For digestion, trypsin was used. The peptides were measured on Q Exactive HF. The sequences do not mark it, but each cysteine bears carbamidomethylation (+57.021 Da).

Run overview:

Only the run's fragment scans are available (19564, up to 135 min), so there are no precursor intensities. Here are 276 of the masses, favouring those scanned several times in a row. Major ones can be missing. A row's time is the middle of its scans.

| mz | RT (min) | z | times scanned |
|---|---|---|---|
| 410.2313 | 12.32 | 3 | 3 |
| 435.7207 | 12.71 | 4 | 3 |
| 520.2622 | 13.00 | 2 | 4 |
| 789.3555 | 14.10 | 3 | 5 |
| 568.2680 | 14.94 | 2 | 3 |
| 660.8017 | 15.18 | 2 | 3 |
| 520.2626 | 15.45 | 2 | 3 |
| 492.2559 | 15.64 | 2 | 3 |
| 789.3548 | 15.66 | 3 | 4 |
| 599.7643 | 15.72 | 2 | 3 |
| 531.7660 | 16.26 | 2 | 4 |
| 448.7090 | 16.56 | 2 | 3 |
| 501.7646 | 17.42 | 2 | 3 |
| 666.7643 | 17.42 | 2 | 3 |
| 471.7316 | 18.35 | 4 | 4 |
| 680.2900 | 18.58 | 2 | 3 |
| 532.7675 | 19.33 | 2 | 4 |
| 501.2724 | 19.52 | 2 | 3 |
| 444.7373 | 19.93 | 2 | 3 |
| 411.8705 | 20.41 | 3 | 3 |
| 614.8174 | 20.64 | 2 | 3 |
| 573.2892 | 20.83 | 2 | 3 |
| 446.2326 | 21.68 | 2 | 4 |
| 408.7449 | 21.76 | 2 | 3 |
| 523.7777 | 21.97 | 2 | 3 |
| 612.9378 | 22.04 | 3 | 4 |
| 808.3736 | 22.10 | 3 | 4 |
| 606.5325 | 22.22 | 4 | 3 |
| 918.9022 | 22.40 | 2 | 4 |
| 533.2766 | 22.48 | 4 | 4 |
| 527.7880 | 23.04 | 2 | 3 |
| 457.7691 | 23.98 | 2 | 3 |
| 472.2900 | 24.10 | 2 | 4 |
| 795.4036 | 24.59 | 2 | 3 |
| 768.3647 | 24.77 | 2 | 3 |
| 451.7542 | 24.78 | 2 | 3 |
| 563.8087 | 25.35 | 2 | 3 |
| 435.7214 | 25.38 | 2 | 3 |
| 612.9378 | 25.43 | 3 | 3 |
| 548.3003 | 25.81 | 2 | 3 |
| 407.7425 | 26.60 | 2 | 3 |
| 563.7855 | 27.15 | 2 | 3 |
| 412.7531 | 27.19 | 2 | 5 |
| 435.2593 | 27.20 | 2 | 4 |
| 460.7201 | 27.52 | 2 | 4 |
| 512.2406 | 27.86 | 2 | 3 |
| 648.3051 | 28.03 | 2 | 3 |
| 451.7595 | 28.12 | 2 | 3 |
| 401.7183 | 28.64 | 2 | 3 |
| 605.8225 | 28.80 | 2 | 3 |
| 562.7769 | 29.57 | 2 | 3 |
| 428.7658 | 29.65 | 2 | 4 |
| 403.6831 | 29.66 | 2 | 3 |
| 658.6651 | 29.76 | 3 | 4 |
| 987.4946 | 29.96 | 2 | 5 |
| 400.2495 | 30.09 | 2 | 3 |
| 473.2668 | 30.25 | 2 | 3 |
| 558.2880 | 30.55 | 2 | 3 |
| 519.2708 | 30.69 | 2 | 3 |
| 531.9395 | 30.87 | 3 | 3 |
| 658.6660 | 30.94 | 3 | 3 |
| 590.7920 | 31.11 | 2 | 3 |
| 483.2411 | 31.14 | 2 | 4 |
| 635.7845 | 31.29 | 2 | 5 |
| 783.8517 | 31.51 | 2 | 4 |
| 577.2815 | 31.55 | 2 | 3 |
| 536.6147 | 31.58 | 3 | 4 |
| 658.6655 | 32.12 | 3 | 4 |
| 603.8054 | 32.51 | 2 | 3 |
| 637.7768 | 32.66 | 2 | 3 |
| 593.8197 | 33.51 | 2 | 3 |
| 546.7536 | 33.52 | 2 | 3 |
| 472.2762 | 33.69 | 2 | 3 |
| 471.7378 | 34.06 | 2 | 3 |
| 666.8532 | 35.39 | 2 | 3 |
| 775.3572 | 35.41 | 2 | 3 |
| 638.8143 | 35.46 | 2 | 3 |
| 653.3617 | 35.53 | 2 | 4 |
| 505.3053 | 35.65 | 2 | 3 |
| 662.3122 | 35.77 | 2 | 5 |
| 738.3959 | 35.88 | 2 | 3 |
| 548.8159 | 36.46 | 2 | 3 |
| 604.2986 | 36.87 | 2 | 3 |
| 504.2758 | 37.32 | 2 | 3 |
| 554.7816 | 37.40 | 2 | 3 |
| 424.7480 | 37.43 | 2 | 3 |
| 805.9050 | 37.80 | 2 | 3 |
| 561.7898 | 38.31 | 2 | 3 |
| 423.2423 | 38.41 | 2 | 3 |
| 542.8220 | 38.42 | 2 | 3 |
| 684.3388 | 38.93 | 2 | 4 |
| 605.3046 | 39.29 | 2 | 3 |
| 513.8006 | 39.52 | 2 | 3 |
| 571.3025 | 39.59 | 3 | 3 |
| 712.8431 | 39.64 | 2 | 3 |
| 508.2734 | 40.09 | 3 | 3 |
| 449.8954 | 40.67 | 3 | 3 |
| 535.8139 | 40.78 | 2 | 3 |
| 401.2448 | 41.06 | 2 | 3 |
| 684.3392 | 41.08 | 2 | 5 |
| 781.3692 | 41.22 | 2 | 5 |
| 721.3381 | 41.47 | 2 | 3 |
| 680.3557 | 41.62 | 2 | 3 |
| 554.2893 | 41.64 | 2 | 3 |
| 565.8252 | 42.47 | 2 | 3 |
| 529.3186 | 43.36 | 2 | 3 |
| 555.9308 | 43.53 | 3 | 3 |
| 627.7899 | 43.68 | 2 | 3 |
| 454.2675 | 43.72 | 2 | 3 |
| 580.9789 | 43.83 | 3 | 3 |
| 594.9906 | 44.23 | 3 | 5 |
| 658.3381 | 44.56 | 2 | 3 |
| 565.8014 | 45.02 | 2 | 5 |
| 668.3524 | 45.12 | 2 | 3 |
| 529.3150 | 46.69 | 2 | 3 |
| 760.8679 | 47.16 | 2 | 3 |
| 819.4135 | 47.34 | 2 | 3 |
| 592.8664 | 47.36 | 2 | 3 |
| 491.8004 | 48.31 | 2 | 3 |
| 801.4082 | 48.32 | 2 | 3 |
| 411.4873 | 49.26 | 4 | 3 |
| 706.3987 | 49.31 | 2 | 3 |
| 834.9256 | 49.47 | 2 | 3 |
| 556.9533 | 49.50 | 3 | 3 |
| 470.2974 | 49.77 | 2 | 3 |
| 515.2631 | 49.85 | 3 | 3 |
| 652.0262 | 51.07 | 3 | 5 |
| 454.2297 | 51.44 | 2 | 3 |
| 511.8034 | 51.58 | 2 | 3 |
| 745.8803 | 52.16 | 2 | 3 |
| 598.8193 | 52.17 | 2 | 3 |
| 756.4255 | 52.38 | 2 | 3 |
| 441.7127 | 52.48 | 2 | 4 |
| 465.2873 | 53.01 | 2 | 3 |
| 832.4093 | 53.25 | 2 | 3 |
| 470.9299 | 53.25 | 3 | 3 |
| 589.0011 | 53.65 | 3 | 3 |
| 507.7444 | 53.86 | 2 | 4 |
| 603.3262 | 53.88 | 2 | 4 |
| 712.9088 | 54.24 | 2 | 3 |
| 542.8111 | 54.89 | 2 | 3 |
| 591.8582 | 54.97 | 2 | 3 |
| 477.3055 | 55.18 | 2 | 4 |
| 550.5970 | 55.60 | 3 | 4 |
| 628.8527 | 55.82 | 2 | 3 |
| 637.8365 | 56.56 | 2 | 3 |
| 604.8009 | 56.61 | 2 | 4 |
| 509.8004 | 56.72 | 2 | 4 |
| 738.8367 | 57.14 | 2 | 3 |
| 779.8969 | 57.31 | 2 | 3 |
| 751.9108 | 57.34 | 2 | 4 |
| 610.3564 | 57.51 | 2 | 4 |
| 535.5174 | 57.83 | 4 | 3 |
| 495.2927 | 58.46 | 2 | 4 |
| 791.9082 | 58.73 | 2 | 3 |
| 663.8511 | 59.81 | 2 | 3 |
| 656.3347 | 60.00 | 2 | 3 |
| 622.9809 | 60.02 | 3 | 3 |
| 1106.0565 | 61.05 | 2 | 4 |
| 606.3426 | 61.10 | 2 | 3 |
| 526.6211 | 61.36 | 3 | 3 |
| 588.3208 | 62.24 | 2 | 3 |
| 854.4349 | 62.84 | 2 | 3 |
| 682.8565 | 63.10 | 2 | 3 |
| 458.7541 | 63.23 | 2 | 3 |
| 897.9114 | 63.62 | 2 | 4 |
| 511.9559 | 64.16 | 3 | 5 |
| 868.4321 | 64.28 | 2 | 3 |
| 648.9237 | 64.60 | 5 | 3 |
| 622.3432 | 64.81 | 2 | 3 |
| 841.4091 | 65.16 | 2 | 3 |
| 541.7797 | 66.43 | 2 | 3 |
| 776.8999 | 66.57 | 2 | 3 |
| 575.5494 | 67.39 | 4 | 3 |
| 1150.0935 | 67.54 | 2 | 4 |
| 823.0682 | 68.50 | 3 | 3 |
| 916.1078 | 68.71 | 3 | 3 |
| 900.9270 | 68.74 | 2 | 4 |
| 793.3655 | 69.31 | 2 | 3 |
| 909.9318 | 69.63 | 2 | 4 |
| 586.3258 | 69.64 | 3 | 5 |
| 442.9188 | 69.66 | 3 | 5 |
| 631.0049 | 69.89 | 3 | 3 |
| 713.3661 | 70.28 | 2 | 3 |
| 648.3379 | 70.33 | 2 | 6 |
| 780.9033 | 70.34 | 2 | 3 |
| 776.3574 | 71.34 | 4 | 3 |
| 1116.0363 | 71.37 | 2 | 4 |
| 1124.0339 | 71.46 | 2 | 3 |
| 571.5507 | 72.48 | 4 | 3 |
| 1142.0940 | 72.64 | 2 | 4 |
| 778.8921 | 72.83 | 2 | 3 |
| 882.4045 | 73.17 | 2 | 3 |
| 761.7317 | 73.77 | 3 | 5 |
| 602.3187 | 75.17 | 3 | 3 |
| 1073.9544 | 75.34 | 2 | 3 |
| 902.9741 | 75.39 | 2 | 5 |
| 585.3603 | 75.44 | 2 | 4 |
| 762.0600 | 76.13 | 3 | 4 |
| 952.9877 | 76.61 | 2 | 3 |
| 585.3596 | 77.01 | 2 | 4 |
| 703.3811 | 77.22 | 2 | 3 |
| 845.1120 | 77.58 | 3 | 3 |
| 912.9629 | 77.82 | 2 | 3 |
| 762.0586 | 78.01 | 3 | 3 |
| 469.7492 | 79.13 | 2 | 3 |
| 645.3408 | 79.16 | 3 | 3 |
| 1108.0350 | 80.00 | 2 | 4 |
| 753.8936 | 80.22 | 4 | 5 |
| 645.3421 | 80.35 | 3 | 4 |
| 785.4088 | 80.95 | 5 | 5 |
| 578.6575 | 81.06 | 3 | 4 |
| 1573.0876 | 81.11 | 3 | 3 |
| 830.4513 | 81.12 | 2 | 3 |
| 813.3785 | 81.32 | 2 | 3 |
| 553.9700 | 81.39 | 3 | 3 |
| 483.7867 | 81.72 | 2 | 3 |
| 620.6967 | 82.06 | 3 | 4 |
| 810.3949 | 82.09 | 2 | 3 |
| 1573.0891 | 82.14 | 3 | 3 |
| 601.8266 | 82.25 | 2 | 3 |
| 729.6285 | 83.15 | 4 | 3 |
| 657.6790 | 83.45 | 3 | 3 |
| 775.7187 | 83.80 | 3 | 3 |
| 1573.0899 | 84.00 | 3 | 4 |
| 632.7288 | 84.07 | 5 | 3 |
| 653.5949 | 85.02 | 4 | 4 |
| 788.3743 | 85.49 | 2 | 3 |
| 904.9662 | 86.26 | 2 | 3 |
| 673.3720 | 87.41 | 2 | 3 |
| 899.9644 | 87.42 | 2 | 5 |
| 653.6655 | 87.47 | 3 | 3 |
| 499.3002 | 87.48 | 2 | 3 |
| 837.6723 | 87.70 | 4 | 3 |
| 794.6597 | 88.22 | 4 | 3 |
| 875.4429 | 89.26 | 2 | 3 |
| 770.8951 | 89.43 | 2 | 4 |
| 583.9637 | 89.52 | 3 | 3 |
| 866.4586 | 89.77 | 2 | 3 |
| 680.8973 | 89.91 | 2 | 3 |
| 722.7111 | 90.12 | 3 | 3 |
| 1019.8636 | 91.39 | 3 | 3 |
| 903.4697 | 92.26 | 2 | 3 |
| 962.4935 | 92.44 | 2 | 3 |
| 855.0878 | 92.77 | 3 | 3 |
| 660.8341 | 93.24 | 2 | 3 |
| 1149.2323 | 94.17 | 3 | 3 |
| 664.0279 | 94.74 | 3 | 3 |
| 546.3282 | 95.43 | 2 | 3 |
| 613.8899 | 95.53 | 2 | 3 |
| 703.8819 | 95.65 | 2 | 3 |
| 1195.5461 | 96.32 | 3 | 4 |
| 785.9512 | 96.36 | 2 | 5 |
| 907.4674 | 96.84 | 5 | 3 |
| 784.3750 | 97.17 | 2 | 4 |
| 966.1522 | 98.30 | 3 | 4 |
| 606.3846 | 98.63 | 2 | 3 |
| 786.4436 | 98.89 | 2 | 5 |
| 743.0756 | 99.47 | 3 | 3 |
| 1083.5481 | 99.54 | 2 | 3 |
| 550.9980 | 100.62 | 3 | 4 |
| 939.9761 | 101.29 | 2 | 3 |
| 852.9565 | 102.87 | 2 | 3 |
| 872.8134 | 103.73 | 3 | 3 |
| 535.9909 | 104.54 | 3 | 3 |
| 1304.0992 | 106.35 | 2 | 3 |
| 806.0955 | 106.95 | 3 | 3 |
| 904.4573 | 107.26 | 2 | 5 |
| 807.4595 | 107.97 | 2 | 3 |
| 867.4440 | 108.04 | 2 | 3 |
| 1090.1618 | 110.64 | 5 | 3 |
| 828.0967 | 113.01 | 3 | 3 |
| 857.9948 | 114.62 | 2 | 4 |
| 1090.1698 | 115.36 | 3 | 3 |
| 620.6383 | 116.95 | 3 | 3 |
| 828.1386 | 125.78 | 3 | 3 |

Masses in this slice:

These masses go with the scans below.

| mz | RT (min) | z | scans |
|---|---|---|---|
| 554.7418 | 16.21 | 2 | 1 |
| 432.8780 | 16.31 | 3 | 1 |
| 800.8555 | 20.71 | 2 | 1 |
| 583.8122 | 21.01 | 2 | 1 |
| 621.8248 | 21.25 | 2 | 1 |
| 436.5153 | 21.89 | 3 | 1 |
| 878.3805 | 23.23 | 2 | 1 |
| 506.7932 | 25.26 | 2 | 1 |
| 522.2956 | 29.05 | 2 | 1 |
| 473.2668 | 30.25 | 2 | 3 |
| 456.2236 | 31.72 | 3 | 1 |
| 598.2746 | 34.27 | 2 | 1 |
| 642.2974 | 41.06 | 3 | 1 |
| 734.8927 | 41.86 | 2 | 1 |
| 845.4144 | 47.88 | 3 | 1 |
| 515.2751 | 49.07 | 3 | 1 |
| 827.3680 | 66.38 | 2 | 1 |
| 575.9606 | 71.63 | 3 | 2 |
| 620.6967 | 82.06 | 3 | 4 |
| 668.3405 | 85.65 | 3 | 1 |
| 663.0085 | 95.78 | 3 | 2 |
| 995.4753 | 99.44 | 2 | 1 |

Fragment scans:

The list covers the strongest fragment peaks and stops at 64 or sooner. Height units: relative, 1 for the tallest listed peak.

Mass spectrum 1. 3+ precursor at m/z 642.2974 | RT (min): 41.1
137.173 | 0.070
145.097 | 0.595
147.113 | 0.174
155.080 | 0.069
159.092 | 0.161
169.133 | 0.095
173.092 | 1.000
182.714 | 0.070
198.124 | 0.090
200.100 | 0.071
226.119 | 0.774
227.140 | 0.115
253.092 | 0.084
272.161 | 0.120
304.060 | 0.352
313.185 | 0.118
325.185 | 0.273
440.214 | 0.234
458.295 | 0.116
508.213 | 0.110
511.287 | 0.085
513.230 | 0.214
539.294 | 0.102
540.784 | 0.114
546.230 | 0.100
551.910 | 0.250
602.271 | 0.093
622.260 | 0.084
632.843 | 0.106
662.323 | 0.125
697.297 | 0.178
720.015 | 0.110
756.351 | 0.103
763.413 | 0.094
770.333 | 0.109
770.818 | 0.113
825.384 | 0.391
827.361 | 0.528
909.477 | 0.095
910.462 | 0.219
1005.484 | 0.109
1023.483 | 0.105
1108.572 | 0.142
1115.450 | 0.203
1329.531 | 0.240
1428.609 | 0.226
Peaks accounted for: 513.23 -> y4; 756.35 -> y6; 1115.45 -> y9; 1329.53 -> y11; 1428.61 -> y12; 827.36 -> y14++; 551.91 -> y14+++; 173.09 -> b2; 272.16 -> b3; 770.33 -> y13-NH3++; 155.08 -> b2-H2O; 145.10 -> a2; 325.19 -> VPQ internal; 440.21 -> PQVD internal
Hits:
* TAVPQVDVDDEDKHDEL	0.90

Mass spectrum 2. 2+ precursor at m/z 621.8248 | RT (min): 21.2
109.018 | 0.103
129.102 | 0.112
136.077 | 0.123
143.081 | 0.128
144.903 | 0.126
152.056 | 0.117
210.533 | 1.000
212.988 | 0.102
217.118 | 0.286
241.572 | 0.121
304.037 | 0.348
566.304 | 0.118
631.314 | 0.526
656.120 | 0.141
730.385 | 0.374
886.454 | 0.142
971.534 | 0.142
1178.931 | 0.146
Peaks accounted for: 631.31 -> y7; 730.39 -> y8; 971.53 -> y11; 143.08 -> b2
Hits:
* AAEGALVGSPTGGR	0.90

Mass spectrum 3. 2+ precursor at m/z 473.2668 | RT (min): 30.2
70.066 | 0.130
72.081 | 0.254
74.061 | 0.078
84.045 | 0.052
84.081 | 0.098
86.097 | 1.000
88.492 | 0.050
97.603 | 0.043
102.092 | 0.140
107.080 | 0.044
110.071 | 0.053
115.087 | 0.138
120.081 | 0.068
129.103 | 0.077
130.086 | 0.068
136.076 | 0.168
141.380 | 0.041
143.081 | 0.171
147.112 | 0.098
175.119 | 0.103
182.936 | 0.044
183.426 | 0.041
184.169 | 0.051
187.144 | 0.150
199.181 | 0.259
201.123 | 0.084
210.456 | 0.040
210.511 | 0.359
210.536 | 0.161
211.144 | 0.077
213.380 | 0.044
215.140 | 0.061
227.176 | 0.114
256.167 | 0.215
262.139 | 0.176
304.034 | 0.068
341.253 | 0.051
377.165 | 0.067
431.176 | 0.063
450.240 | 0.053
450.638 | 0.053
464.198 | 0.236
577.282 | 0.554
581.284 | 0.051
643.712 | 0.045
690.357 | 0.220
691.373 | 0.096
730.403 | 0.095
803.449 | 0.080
Peaks accounted for: 147.11 -> y1; 262.14 -> y2; 377.17 -> y3; 464.20 -> y4; 577.28 -> y5; 803.45 -> y7; 143.08 -> b2; 256.17 -> b3; 129.10 -> y1-H2O; 130.09 -> y1-NH3; 115.09 -> a2; 199.18 -> LI-CO internal; 201.12 -> LS internal; 227.18 -> LI internal; 431.18 -> LSDD internal; 84.08 -> Imm-K-NH3; 86.10 -> Imm-L/I
Hits:
* AALILSDDK	0.99

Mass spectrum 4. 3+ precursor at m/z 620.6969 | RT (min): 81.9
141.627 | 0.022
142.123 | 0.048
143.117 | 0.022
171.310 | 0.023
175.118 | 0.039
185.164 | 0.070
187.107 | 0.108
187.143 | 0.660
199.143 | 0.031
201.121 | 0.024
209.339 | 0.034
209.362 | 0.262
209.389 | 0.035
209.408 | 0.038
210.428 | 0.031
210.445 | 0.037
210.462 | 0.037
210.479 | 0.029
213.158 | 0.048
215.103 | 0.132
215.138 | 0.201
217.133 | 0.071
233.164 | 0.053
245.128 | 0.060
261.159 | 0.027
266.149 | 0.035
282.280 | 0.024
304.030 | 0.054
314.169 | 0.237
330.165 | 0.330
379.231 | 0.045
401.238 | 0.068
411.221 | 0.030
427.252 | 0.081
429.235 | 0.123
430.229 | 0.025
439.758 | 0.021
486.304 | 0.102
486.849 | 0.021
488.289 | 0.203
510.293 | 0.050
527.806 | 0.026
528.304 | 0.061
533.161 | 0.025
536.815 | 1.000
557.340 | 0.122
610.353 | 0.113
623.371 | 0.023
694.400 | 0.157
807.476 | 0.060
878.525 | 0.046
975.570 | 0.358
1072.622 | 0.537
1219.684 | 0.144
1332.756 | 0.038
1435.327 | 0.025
Peaks accounted for: 175.12 -> y1; 486.30 -> y4; 557.34 -> y5; 694.40 -> y6; 807.48 -> y7; 878.53 -> y8; 439.76 -> y8++; 975.57 -> y9; 488.29 -> y9++; 1072.62 -> y10; 536.82 -> y10++; 1219.68 -> y11; 610.35 -> y11++; 1332.76 -> y12; 215.14 -> b2; 330.17 -> b3; 429.24 -> b4; 528.30 -> b5; 527.81 -> y10-H2O++; 411.22 -> b4-H2O; 510.29 -> b5-H2O; 623.37 -> b6-H2O; 187.14 -> a2; 401.24 -> a4; 185.16 -> VI-CO internal; 187.11 -> DV-CO internal; 199.14 -> VV internal; 213.16 -> VI internal; 215.10 -> DV internal; 217.13 -> FP-CO internal; 233.16 -> IF-CO internal; 245.13 -> FP internal; 261.16 -> IF internal; 266.15 -> PPA internal; 314.17 -> DVV internal; 379.23 -> PPAL internal; 427.25 -> IDVV internal
Hits:
* TIDVVIFPPALHAPLTR	0.99

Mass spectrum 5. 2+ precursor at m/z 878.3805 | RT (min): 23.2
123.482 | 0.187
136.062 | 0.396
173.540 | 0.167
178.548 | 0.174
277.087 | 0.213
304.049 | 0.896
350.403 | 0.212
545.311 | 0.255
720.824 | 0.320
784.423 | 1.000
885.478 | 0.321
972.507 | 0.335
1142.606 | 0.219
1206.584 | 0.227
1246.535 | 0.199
Peaks accounted for: 545.31 -> y4; 784.42 -> y7; 885.48 -> y8; 972.51 -> y9; 1206.58 -> y11; 277.09 -> EM(ox) internal
Hits:
* SDEM(ox)ASM(ox)STPAAELQR	0.90

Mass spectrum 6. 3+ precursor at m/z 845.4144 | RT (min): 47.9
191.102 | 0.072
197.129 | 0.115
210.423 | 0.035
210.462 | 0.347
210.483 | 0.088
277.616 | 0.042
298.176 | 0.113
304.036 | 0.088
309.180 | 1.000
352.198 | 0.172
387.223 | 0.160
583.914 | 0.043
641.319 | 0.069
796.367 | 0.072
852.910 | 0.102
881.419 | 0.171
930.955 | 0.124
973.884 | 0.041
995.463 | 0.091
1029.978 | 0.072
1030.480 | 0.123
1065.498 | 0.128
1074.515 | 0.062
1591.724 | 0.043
Peaks accounted for: 191.10 -> y2; 387.22 -> y4; 352.20 -> b3; 1591.72 -> b15; 796.37 -> b15++; 852.91 -> b16++; 881.42 -> b17++; 930.96 -> b18++; 995.46 -> b19++; 1074.52 -> b21++; 197.13 -> b2-H2O; 1029.98 -> b20-H2O++; 1030.48 -> b20-NH3++; 1065.50 -> b21-H2O++; 298.18 -> PVT internal
Hits:
* TLHPGNSGNAEHTQFLGVESAPVTA	0.90

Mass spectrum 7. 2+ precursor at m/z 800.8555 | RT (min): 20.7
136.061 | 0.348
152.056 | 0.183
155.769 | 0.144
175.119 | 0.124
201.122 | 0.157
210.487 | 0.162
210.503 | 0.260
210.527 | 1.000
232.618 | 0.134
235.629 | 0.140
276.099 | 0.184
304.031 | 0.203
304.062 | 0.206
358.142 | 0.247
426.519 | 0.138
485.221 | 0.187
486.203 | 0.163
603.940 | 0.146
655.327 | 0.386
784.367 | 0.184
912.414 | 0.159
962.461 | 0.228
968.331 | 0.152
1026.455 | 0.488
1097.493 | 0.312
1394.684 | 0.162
Peaks accounted for: 175.12 -> y1; 485.22 -> y3; 655.33 -> y5; 784.37 -> y6; 912.41 -> y7; 1026.46 -> y8; 1097.49 -> y9; 358.14 -> b3-H2O; 486.20 -> b4-H2O; 201.12 -> a2
Hits:
* EVM(ox)QANQEGIM(ox)YR	0.99

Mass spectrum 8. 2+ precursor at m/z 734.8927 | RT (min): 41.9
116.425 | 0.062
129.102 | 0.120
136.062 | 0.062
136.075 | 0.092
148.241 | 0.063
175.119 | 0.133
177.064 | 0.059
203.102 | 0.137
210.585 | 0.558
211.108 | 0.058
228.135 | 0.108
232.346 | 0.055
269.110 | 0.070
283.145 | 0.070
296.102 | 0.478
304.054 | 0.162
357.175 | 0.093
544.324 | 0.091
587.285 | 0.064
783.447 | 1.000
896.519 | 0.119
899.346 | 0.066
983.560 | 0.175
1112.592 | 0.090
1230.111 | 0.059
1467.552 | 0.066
Peaks accounted for: 175.12 -> y1; 544.32 -> y6; 783.45 -> y9; 896.52 -> y10; 983.56 -> y11; 1112.59 -> y12; 228.14 -> b2; 357.18 -> b3; 211.11 -> b2-NH3
Hits:
* LNEESLPAAGGVVGR	0.99

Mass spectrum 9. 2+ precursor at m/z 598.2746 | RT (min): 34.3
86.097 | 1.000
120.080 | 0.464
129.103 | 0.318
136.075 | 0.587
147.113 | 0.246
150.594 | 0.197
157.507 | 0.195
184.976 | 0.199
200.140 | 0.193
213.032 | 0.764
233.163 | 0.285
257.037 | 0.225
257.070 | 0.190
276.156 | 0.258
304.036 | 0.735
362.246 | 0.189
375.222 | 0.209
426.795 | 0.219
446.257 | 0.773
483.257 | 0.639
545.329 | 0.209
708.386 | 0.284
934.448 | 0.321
Peaks accounted for: no ion series assigned
Hits: no confident match

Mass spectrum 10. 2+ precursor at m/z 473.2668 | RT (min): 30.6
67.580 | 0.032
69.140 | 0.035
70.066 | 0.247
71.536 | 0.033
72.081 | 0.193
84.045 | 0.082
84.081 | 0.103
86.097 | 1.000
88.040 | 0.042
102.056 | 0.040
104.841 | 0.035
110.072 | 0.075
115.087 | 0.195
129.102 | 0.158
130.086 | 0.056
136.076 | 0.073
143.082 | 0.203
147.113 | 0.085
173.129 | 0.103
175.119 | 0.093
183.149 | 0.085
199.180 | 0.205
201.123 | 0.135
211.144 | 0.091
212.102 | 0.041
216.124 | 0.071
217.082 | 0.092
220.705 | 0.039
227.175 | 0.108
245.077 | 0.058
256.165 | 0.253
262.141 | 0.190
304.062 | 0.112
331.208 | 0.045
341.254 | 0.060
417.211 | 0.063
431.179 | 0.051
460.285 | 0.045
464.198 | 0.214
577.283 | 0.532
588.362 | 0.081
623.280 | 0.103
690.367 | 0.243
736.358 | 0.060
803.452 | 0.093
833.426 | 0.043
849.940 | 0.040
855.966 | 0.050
Same precursor as scan 3 and at about the same time. The peaks in common include that scan's b2, b3, y1, y2, y4, y5 and y7.
Peaks accounted for: 147.11 -> y1; 262.14 -> y2; 464.20 -> y4; 577.28 -> y5; 690.37 -> y6; 803.45 -> y7; 143.08 -> b2; 256.17 -> b3; 129.10 -> y1-H2O; 130.09 -> y1-NH3; 115.09 -> a2; 173.13 -> LS-CO internal; 199.18 -> LI-CO internal; 201.12 -> LS internal; 227.18 -> LI internal; 431.18 -> LSDD internal; 84.08 -> Imm-K-NH3; 86.10 -> Imm-L/I; 88.04 -> Imm-D
Hits:
* AALILSDDK	0.99

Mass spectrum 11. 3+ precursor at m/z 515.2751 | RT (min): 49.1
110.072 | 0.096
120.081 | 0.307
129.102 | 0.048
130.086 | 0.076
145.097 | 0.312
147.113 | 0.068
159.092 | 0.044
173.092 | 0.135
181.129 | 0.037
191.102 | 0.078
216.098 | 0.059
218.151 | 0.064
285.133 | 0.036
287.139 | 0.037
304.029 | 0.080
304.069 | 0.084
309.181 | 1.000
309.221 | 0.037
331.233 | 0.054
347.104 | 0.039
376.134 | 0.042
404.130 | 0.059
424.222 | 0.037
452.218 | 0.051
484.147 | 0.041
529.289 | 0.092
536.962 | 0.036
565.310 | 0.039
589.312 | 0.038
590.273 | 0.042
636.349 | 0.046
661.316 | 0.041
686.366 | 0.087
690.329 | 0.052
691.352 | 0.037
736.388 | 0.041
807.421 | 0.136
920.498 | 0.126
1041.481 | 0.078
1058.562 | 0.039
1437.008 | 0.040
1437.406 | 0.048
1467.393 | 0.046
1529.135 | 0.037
Peaks accounted for: 147.11 -> y1; 218.15 -> y2; 331.23 -> y3; 589.31 -> y5; 736.39 -> y6; 807.42 -> y7; 920.50 -> y8; 529.29 -> y9++; 686.37 -> y12++; 173.09 -> b2; 129.10 -> y1-H2O; 130.09 -> y1-NH3; 145.10 -> a2; 216.10 -> TN internal; 110.07 -> Imm-H; 120.08 -> Imm-F
Hits:
* TATNVHLAFEEIAK	0.99

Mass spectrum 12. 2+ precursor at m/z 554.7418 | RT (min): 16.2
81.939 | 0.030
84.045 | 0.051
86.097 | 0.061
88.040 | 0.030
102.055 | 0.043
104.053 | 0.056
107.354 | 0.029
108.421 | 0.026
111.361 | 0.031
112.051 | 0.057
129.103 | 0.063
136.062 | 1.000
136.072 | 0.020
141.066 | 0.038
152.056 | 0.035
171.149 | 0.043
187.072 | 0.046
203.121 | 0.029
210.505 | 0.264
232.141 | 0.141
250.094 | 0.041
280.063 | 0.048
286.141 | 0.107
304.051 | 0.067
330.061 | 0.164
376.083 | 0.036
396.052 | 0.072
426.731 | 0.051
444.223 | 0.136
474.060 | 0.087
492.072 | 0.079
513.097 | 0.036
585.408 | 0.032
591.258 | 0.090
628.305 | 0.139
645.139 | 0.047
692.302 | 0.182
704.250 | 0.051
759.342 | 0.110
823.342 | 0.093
Peaks accounted for: 232.14 -> y2; 444.22 -> y4; 591.26 -> y5; 692.30 -> y6; 823.34 -> y7; 187.07 -> b2; 286.14 -> b3; 628.31 -> y6-CH4SO; 88.04 -> Imm-D; 104.05 -> Imm-M
Hits:
* ADVMTM(ox)PDGR	0.99

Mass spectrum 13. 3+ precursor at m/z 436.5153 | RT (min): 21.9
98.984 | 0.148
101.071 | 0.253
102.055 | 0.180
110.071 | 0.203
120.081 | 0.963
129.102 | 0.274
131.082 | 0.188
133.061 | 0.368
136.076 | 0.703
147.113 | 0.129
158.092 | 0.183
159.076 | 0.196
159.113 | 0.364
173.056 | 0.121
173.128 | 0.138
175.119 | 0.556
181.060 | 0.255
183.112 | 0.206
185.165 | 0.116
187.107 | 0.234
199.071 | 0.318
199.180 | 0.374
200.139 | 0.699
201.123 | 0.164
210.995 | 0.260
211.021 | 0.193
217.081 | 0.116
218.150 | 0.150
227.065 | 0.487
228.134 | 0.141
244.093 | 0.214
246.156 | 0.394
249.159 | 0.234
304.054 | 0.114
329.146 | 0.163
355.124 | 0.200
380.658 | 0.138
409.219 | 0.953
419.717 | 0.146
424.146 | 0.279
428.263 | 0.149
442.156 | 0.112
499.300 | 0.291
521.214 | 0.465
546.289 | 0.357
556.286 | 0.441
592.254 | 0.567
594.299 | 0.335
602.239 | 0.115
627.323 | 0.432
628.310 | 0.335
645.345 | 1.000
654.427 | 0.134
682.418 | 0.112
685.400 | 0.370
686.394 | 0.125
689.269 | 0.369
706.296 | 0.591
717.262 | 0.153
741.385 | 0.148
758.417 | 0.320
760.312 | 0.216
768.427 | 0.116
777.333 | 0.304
Peaks accounted for: no ion series assigned
Hits: unassigned

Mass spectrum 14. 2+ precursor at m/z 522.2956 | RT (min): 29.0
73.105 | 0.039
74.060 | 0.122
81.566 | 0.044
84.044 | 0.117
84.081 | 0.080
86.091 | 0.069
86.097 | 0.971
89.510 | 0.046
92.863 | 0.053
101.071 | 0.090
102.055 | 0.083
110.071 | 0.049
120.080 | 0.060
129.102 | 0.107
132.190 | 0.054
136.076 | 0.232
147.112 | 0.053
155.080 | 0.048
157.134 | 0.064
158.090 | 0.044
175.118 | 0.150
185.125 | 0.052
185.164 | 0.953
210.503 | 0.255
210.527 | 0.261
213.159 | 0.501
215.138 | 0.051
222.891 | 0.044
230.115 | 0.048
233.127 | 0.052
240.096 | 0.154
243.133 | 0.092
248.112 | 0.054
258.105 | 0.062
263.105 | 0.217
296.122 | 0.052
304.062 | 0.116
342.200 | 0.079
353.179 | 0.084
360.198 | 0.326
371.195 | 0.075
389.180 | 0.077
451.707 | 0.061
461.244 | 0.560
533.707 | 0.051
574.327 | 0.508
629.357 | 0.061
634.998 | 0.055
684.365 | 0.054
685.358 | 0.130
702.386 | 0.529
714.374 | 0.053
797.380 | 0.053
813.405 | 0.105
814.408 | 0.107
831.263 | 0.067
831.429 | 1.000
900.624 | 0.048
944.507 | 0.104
Peaks accounted for: 175.12 -> y1; 360.20 -> y3; 461.24 -> y4; 574.33 -> y5; 702.39 -> y6; 831.43 -> y7; 944.51 -> y8; 213.16 -> b2; 342.20 -> b3; 158.09 -> y1-NH3; 685.36 -> y6-NH3; 814.41 -> y7-NH3; 185.16 -> a2; 215.14 -> LT internal; 230.12 -> EQ-CO internal; 240.10 -> EQ-H2O internal; 243.13 -> LE internal; 258.11 -> EQ internal; 74.06 -> Imm-T; 84.04 -> Imm-E-H2O; 86.10 -> Imm-L/I; 101.07 -> Imm-Q; 102.06 -> Imm-E
Hits:
* VLEQLTGQR	0.99

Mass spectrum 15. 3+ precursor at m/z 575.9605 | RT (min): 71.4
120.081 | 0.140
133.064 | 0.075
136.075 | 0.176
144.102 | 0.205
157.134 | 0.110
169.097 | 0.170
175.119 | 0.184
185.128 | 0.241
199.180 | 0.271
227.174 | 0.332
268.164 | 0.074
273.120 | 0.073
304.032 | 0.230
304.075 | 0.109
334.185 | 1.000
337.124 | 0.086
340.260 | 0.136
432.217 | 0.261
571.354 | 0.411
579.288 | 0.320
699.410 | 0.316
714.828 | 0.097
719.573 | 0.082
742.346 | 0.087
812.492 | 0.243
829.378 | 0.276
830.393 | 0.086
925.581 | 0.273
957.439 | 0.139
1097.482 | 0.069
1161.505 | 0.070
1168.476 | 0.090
Peaks accounted for: 175.12 -> y1; 432.22 -> y4; 579.29 -> y5; 742.35 -> y6; 829.38 -> y7; 957.44 -> y9; 1161.51 -> y11; 714.83 -> y14++; 185.13 -> b2; 273.12 -> y2-NH3; 157.13 -> a2; 268.16 -> PAV internal; 120.08 -> Imm-F; 136.08 -> Imm-Y
Hits:
* LALPAVGM(ox)GASYFAADR	0.99

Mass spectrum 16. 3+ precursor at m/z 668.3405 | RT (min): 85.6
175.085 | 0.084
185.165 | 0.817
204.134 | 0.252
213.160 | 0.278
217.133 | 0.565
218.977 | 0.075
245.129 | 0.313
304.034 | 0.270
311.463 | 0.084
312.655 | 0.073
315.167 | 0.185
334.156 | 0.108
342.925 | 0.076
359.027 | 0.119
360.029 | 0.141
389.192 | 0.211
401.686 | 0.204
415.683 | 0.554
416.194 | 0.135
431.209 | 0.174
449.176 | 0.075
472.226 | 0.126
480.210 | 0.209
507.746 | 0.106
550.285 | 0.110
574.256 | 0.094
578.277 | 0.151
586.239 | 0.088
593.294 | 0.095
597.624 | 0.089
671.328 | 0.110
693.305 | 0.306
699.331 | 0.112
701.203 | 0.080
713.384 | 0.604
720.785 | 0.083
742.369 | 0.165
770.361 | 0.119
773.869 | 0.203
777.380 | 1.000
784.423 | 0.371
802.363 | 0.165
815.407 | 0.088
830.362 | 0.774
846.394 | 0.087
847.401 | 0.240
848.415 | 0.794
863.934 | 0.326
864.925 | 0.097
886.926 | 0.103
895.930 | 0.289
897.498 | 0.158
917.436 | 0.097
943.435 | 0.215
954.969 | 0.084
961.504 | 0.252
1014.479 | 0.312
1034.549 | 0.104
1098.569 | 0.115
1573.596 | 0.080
Peaks accounted for: 204.13 -> y2; 480.21 -> y4; 593.29 -> y5; 777.38 -> y7; 389.19 -> y7++; 848.42 -> y8; 961.50 -> y9; 1098.57 -> y10; 773.87 -> y13++; 847.40 -> y14++; 895.93 -> y15++; 597.62 -> y15+++; 213.16 -> b2; 315.17 -> y3-H2O; 713.38 -> y7-CH4SO; 784.42 -> y8-CH4SO; 416.19 -> y8-NH3++; 897.50 -> y9-CH4SO; 815.41 -> y14-CH4SO++; 863.93 -> y15-CH4SO++; 886.93 -> y15-H2O++; 185.17 -> a2; 431.21 -> PFW internal; 574.26 -> PSIM(ox)E internal; 578.28 -> PFWF internal; 586.24 -> WFDH internal; 693.31 -> PFWFD internal; 830.36 -> PFWFDH internal
Hits:
* VLPFWFDHIAPSIM(ox)EGK	0.99

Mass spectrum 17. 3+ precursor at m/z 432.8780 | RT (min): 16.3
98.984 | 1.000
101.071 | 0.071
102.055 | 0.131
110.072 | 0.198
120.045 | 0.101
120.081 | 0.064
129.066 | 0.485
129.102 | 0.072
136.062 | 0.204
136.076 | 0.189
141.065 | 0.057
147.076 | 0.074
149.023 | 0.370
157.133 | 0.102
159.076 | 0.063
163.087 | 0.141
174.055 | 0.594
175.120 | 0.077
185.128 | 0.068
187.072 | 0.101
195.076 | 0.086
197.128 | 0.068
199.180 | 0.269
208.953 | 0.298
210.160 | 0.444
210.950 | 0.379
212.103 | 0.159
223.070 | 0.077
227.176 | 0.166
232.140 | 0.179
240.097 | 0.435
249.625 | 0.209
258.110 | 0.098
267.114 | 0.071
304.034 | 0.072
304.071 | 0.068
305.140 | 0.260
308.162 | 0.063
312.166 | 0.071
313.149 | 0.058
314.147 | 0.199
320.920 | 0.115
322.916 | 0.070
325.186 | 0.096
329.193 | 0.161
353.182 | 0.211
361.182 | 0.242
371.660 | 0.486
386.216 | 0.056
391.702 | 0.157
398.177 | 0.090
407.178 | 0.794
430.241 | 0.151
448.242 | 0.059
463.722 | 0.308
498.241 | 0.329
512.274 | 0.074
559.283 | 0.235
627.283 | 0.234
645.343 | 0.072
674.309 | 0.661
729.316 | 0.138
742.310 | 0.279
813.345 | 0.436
Peaks accounted for: 175.12 -> y1; 232.14 -> y2; 361.18 -> y3; 498.24 -> y4; 249.63 -> y4++; 627.28 -> y5; 314.15 -> y5++; 742.31 -> y6; 371.66 -> y6++; 813.35 -> y7; 407.18 -> y7++; 463.72 -> y8++; 258.11 -> b2; 305.14 -> y5-H2O++; 398.18 -> y7-H2O++; 240.10 -> b2-H2O; 353.18 -> b3-H2O; 102.06 -> a1; 101.07 -> Imm-Q; 110.07 -> Imm-H
Hits:
* EQLLADEHEGR	0.99

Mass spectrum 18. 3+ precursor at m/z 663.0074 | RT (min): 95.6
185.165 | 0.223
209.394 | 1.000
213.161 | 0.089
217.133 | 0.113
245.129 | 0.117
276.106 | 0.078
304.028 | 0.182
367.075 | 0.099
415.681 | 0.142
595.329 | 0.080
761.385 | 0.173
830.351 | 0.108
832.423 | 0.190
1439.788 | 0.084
Compared with scan 16, this peptide measures about 16.00 Da lighter. Shared peaks include that scan's b2. Moved by the same mass: that scan's y7 to 761.39, y8 to 832.42.
Peaks accounted for: 761.39 -> y7; 832.42 -> y8; 213.16 -> b2; 185.17 -> a2
Hits:
* VLPFWFDHIAPSIMEGK	0.60

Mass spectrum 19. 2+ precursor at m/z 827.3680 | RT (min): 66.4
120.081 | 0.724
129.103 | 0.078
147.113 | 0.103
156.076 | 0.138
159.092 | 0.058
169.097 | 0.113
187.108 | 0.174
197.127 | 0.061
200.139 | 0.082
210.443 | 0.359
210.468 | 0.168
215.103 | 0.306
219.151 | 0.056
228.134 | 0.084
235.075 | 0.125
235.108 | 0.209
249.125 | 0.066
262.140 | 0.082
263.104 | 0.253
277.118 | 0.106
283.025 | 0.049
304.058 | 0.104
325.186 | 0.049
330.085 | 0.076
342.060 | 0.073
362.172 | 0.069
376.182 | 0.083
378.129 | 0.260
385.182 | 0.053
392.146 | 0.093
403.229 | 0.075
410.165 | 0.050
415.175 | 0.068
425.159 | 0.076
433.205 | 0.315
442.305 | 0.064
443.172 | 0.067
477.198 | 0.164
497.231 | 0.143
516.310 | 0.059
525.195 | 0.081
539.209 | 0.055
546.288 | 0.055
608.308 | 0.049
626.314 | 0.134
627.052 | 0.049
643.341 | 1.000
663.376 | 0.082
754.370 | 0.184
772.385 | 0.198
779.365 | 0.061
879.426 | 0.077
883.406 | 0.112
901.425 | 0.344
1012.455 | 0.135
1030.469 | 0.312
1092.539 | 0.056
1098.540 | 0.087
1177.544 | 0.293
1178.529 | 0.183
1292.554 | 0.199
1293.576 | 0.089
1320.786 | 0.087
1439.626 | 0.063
Peaks accounted for: 147.11 -> y1; 262.14 -> y2; 376.18 -> y3; 433.21 -> y4; 546.29 -> y5; 643.34 -> y6; 772.39 -> y7; 901.43 -> y8; 1030.47 -> y9; 1177.54 -> y10; 1292.55 -> y11; 1439.63 -> y12; 215.10 -> b2; 362.17 -> b3; 477.20 -> b4; 129.10 -> y1-H2O; 626.31 -> y6-NH3; 754.37 -> y7-H2O; 1012.46 -> y9-H2O; 187.11 -> a2; 235.11 -> DF-CO internal; 249.13 -> FE-CO internal; 263.10 -> DF internal; 277.12 -> FE internal; 378.13 -> DFD internal; 392.15 -> DFE internal; 497.23 -> PLGND internal; 525.20 -> DFDF internal; 120.08 -> Imm-F
Hits:
* VDFDFEEEPLGNDK	0.99

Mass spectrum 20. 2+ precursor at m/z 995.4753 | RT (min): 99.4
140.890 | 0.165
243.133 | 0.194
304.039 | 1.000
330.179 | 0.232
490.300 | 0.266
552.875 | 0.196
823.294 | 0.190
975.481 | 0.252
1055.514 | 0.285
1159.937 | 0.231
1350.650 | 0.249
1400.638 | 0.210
Peaks accounted for: 490.30 -> y4; 975.48 -> y9; 1400.64 -> y12; 243.13 -> b2
Hits:
* ELLSFYDFPGDDTPFVK	0.90

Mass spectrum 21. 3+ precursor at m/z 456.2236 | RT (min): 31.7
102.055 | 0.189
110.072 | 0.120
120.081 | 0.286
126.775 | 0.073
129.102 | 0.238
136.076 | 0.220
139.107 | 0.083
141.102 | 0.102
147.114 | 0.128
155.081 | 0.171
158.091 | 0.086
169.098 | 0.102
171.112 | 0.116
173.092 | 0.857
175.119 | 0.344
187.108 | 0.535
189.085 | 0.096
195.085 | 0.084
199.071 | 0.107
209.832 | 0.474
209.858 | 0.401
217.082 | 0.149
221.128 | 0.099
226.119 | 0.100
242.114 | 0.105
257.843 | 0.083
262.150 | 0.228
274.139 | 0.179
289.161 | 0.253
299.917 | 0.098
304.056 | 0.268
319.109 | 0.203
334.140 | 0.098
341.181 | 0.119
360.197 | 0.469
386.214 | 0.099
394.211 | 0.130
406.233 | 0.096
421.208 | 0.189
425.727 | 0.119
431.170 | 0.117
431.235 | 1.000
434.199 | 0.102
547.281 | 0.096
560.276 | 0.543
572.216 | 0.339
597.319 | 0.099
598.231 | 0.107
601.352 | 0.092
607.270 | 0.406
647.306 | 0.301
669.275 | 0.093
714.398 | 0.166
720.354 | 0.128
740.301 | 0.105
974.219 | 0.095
Peaks accounted for: no ion series assigned
Hits: no peptide assigned

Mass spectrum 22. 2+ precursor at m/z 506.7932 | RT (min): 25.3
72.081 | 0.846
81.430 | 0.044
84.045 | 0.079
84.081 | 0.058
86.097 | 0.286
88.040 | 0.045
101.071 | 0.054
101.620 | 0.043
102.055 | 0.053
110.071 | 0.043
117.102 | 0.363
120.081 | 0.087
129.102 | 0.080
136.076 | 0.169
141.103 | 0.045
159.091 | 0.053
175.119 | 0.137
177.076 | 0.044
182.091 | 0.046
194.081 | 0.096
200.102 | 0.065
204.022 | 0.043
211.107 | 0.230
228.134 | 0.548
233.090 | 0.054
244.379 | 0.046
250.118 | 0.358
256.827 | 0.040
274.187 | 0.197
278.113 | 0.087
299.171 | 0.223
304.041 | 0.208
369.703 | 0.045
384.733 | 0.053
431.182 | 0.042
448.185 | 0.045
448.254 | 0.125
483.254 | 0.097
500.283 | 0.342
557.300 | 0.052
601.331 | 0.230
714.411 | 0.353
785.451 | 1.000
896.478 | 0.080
Peaks accounted for: 175.12 -> y1; 274.19 -> y2; 500.28 -> y4; 601.33 -> y5; 714.41 -> y6; 785.45 -> y7; 228.13 -> b2; 299.17 -> b3; 483.25 -> y4-NH3; 896.48 -> y8-NH3; 448.25 -> y8-H2O++; 211.11 -> b2-NH3; 200.10 -> QA internal; 72.08 -> Imm-V; 84.05 -> Imm-E-H2O; 86.10 -> Imm-L/I; 101.07 -> Imm-Q; 102.06 -> Imm-E
Hits:
* VQALTPEVR	0.99

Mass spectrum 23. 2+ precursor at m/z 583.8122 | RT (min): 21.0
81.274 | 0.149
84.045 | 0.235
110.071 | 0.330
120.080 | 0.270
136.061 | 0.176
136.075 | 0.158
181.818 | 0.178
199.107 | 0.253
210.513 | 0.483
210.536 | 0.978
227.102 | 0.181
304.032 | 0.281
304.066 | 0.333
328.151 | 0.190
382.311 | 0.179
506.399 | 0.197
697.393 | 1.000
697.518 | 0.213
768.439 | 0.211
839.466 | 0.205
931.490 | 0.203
Peaks accounted for: 697.39 -> y7; 768.44 -> y8; 839.47 -> y9; 199.11 -> b2; 328.15 -> b3; 84.05 -> Imm-E-H2O
Hits:
* TPEAAPAPGSLR	0.90

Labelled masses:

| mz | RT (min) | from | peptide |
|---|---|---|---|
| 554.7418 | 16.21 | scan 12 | ADVMTM(ox)PDGR |
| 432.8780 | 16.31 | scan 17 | EQLLADEHEGR |
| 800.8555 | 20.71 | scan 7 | EVM(ox)QANQEGIM(ox)YR |
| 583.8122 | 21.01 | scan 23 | TPEAAPAPGSLR |
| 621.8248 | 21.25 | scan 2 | AAEGALVGSPTGGR |
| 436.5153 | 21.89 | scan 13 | unlabelled |
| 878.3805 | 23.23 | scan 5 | SDEM(ox)ASM(ox)STPAAELQR |
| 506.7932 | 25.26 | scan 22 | VQALTPEVR |
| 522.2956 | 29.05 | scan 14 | VLEQLTGQR |
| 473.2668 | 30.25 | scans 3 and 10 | AALILSDDK |
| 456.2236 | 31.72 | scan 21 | unlabelled |
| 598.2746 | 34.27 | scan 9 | unlabelled |
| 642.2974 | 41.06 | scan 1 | TAVPQVDVDDEDKHDEL |
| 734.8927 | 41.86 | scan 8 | LNEESLPAAGGVVGR |
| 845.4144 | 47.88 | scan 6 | TLHPGNSGNAEHTQFLGVESAPVTA |
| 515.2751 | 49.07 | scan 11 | TATNVHLAFEEIAK |
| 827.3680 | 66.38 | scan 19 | VDFDFEEEPLGNDK |
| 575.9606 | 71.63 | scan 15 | LALPAVGM(ox)GASYFAADR |
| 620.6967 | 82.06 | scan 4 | TIDVVIFPPALHAPLTR |
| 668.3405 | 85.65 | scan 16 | VLPFWFDHIAPSIM(ox)EGK |
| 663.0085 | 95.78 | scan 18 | VLPFWFDHIAPSIMEGK (uncertain) |
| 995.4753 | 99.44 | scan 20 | ELLSFYDFPGDDTPFVK |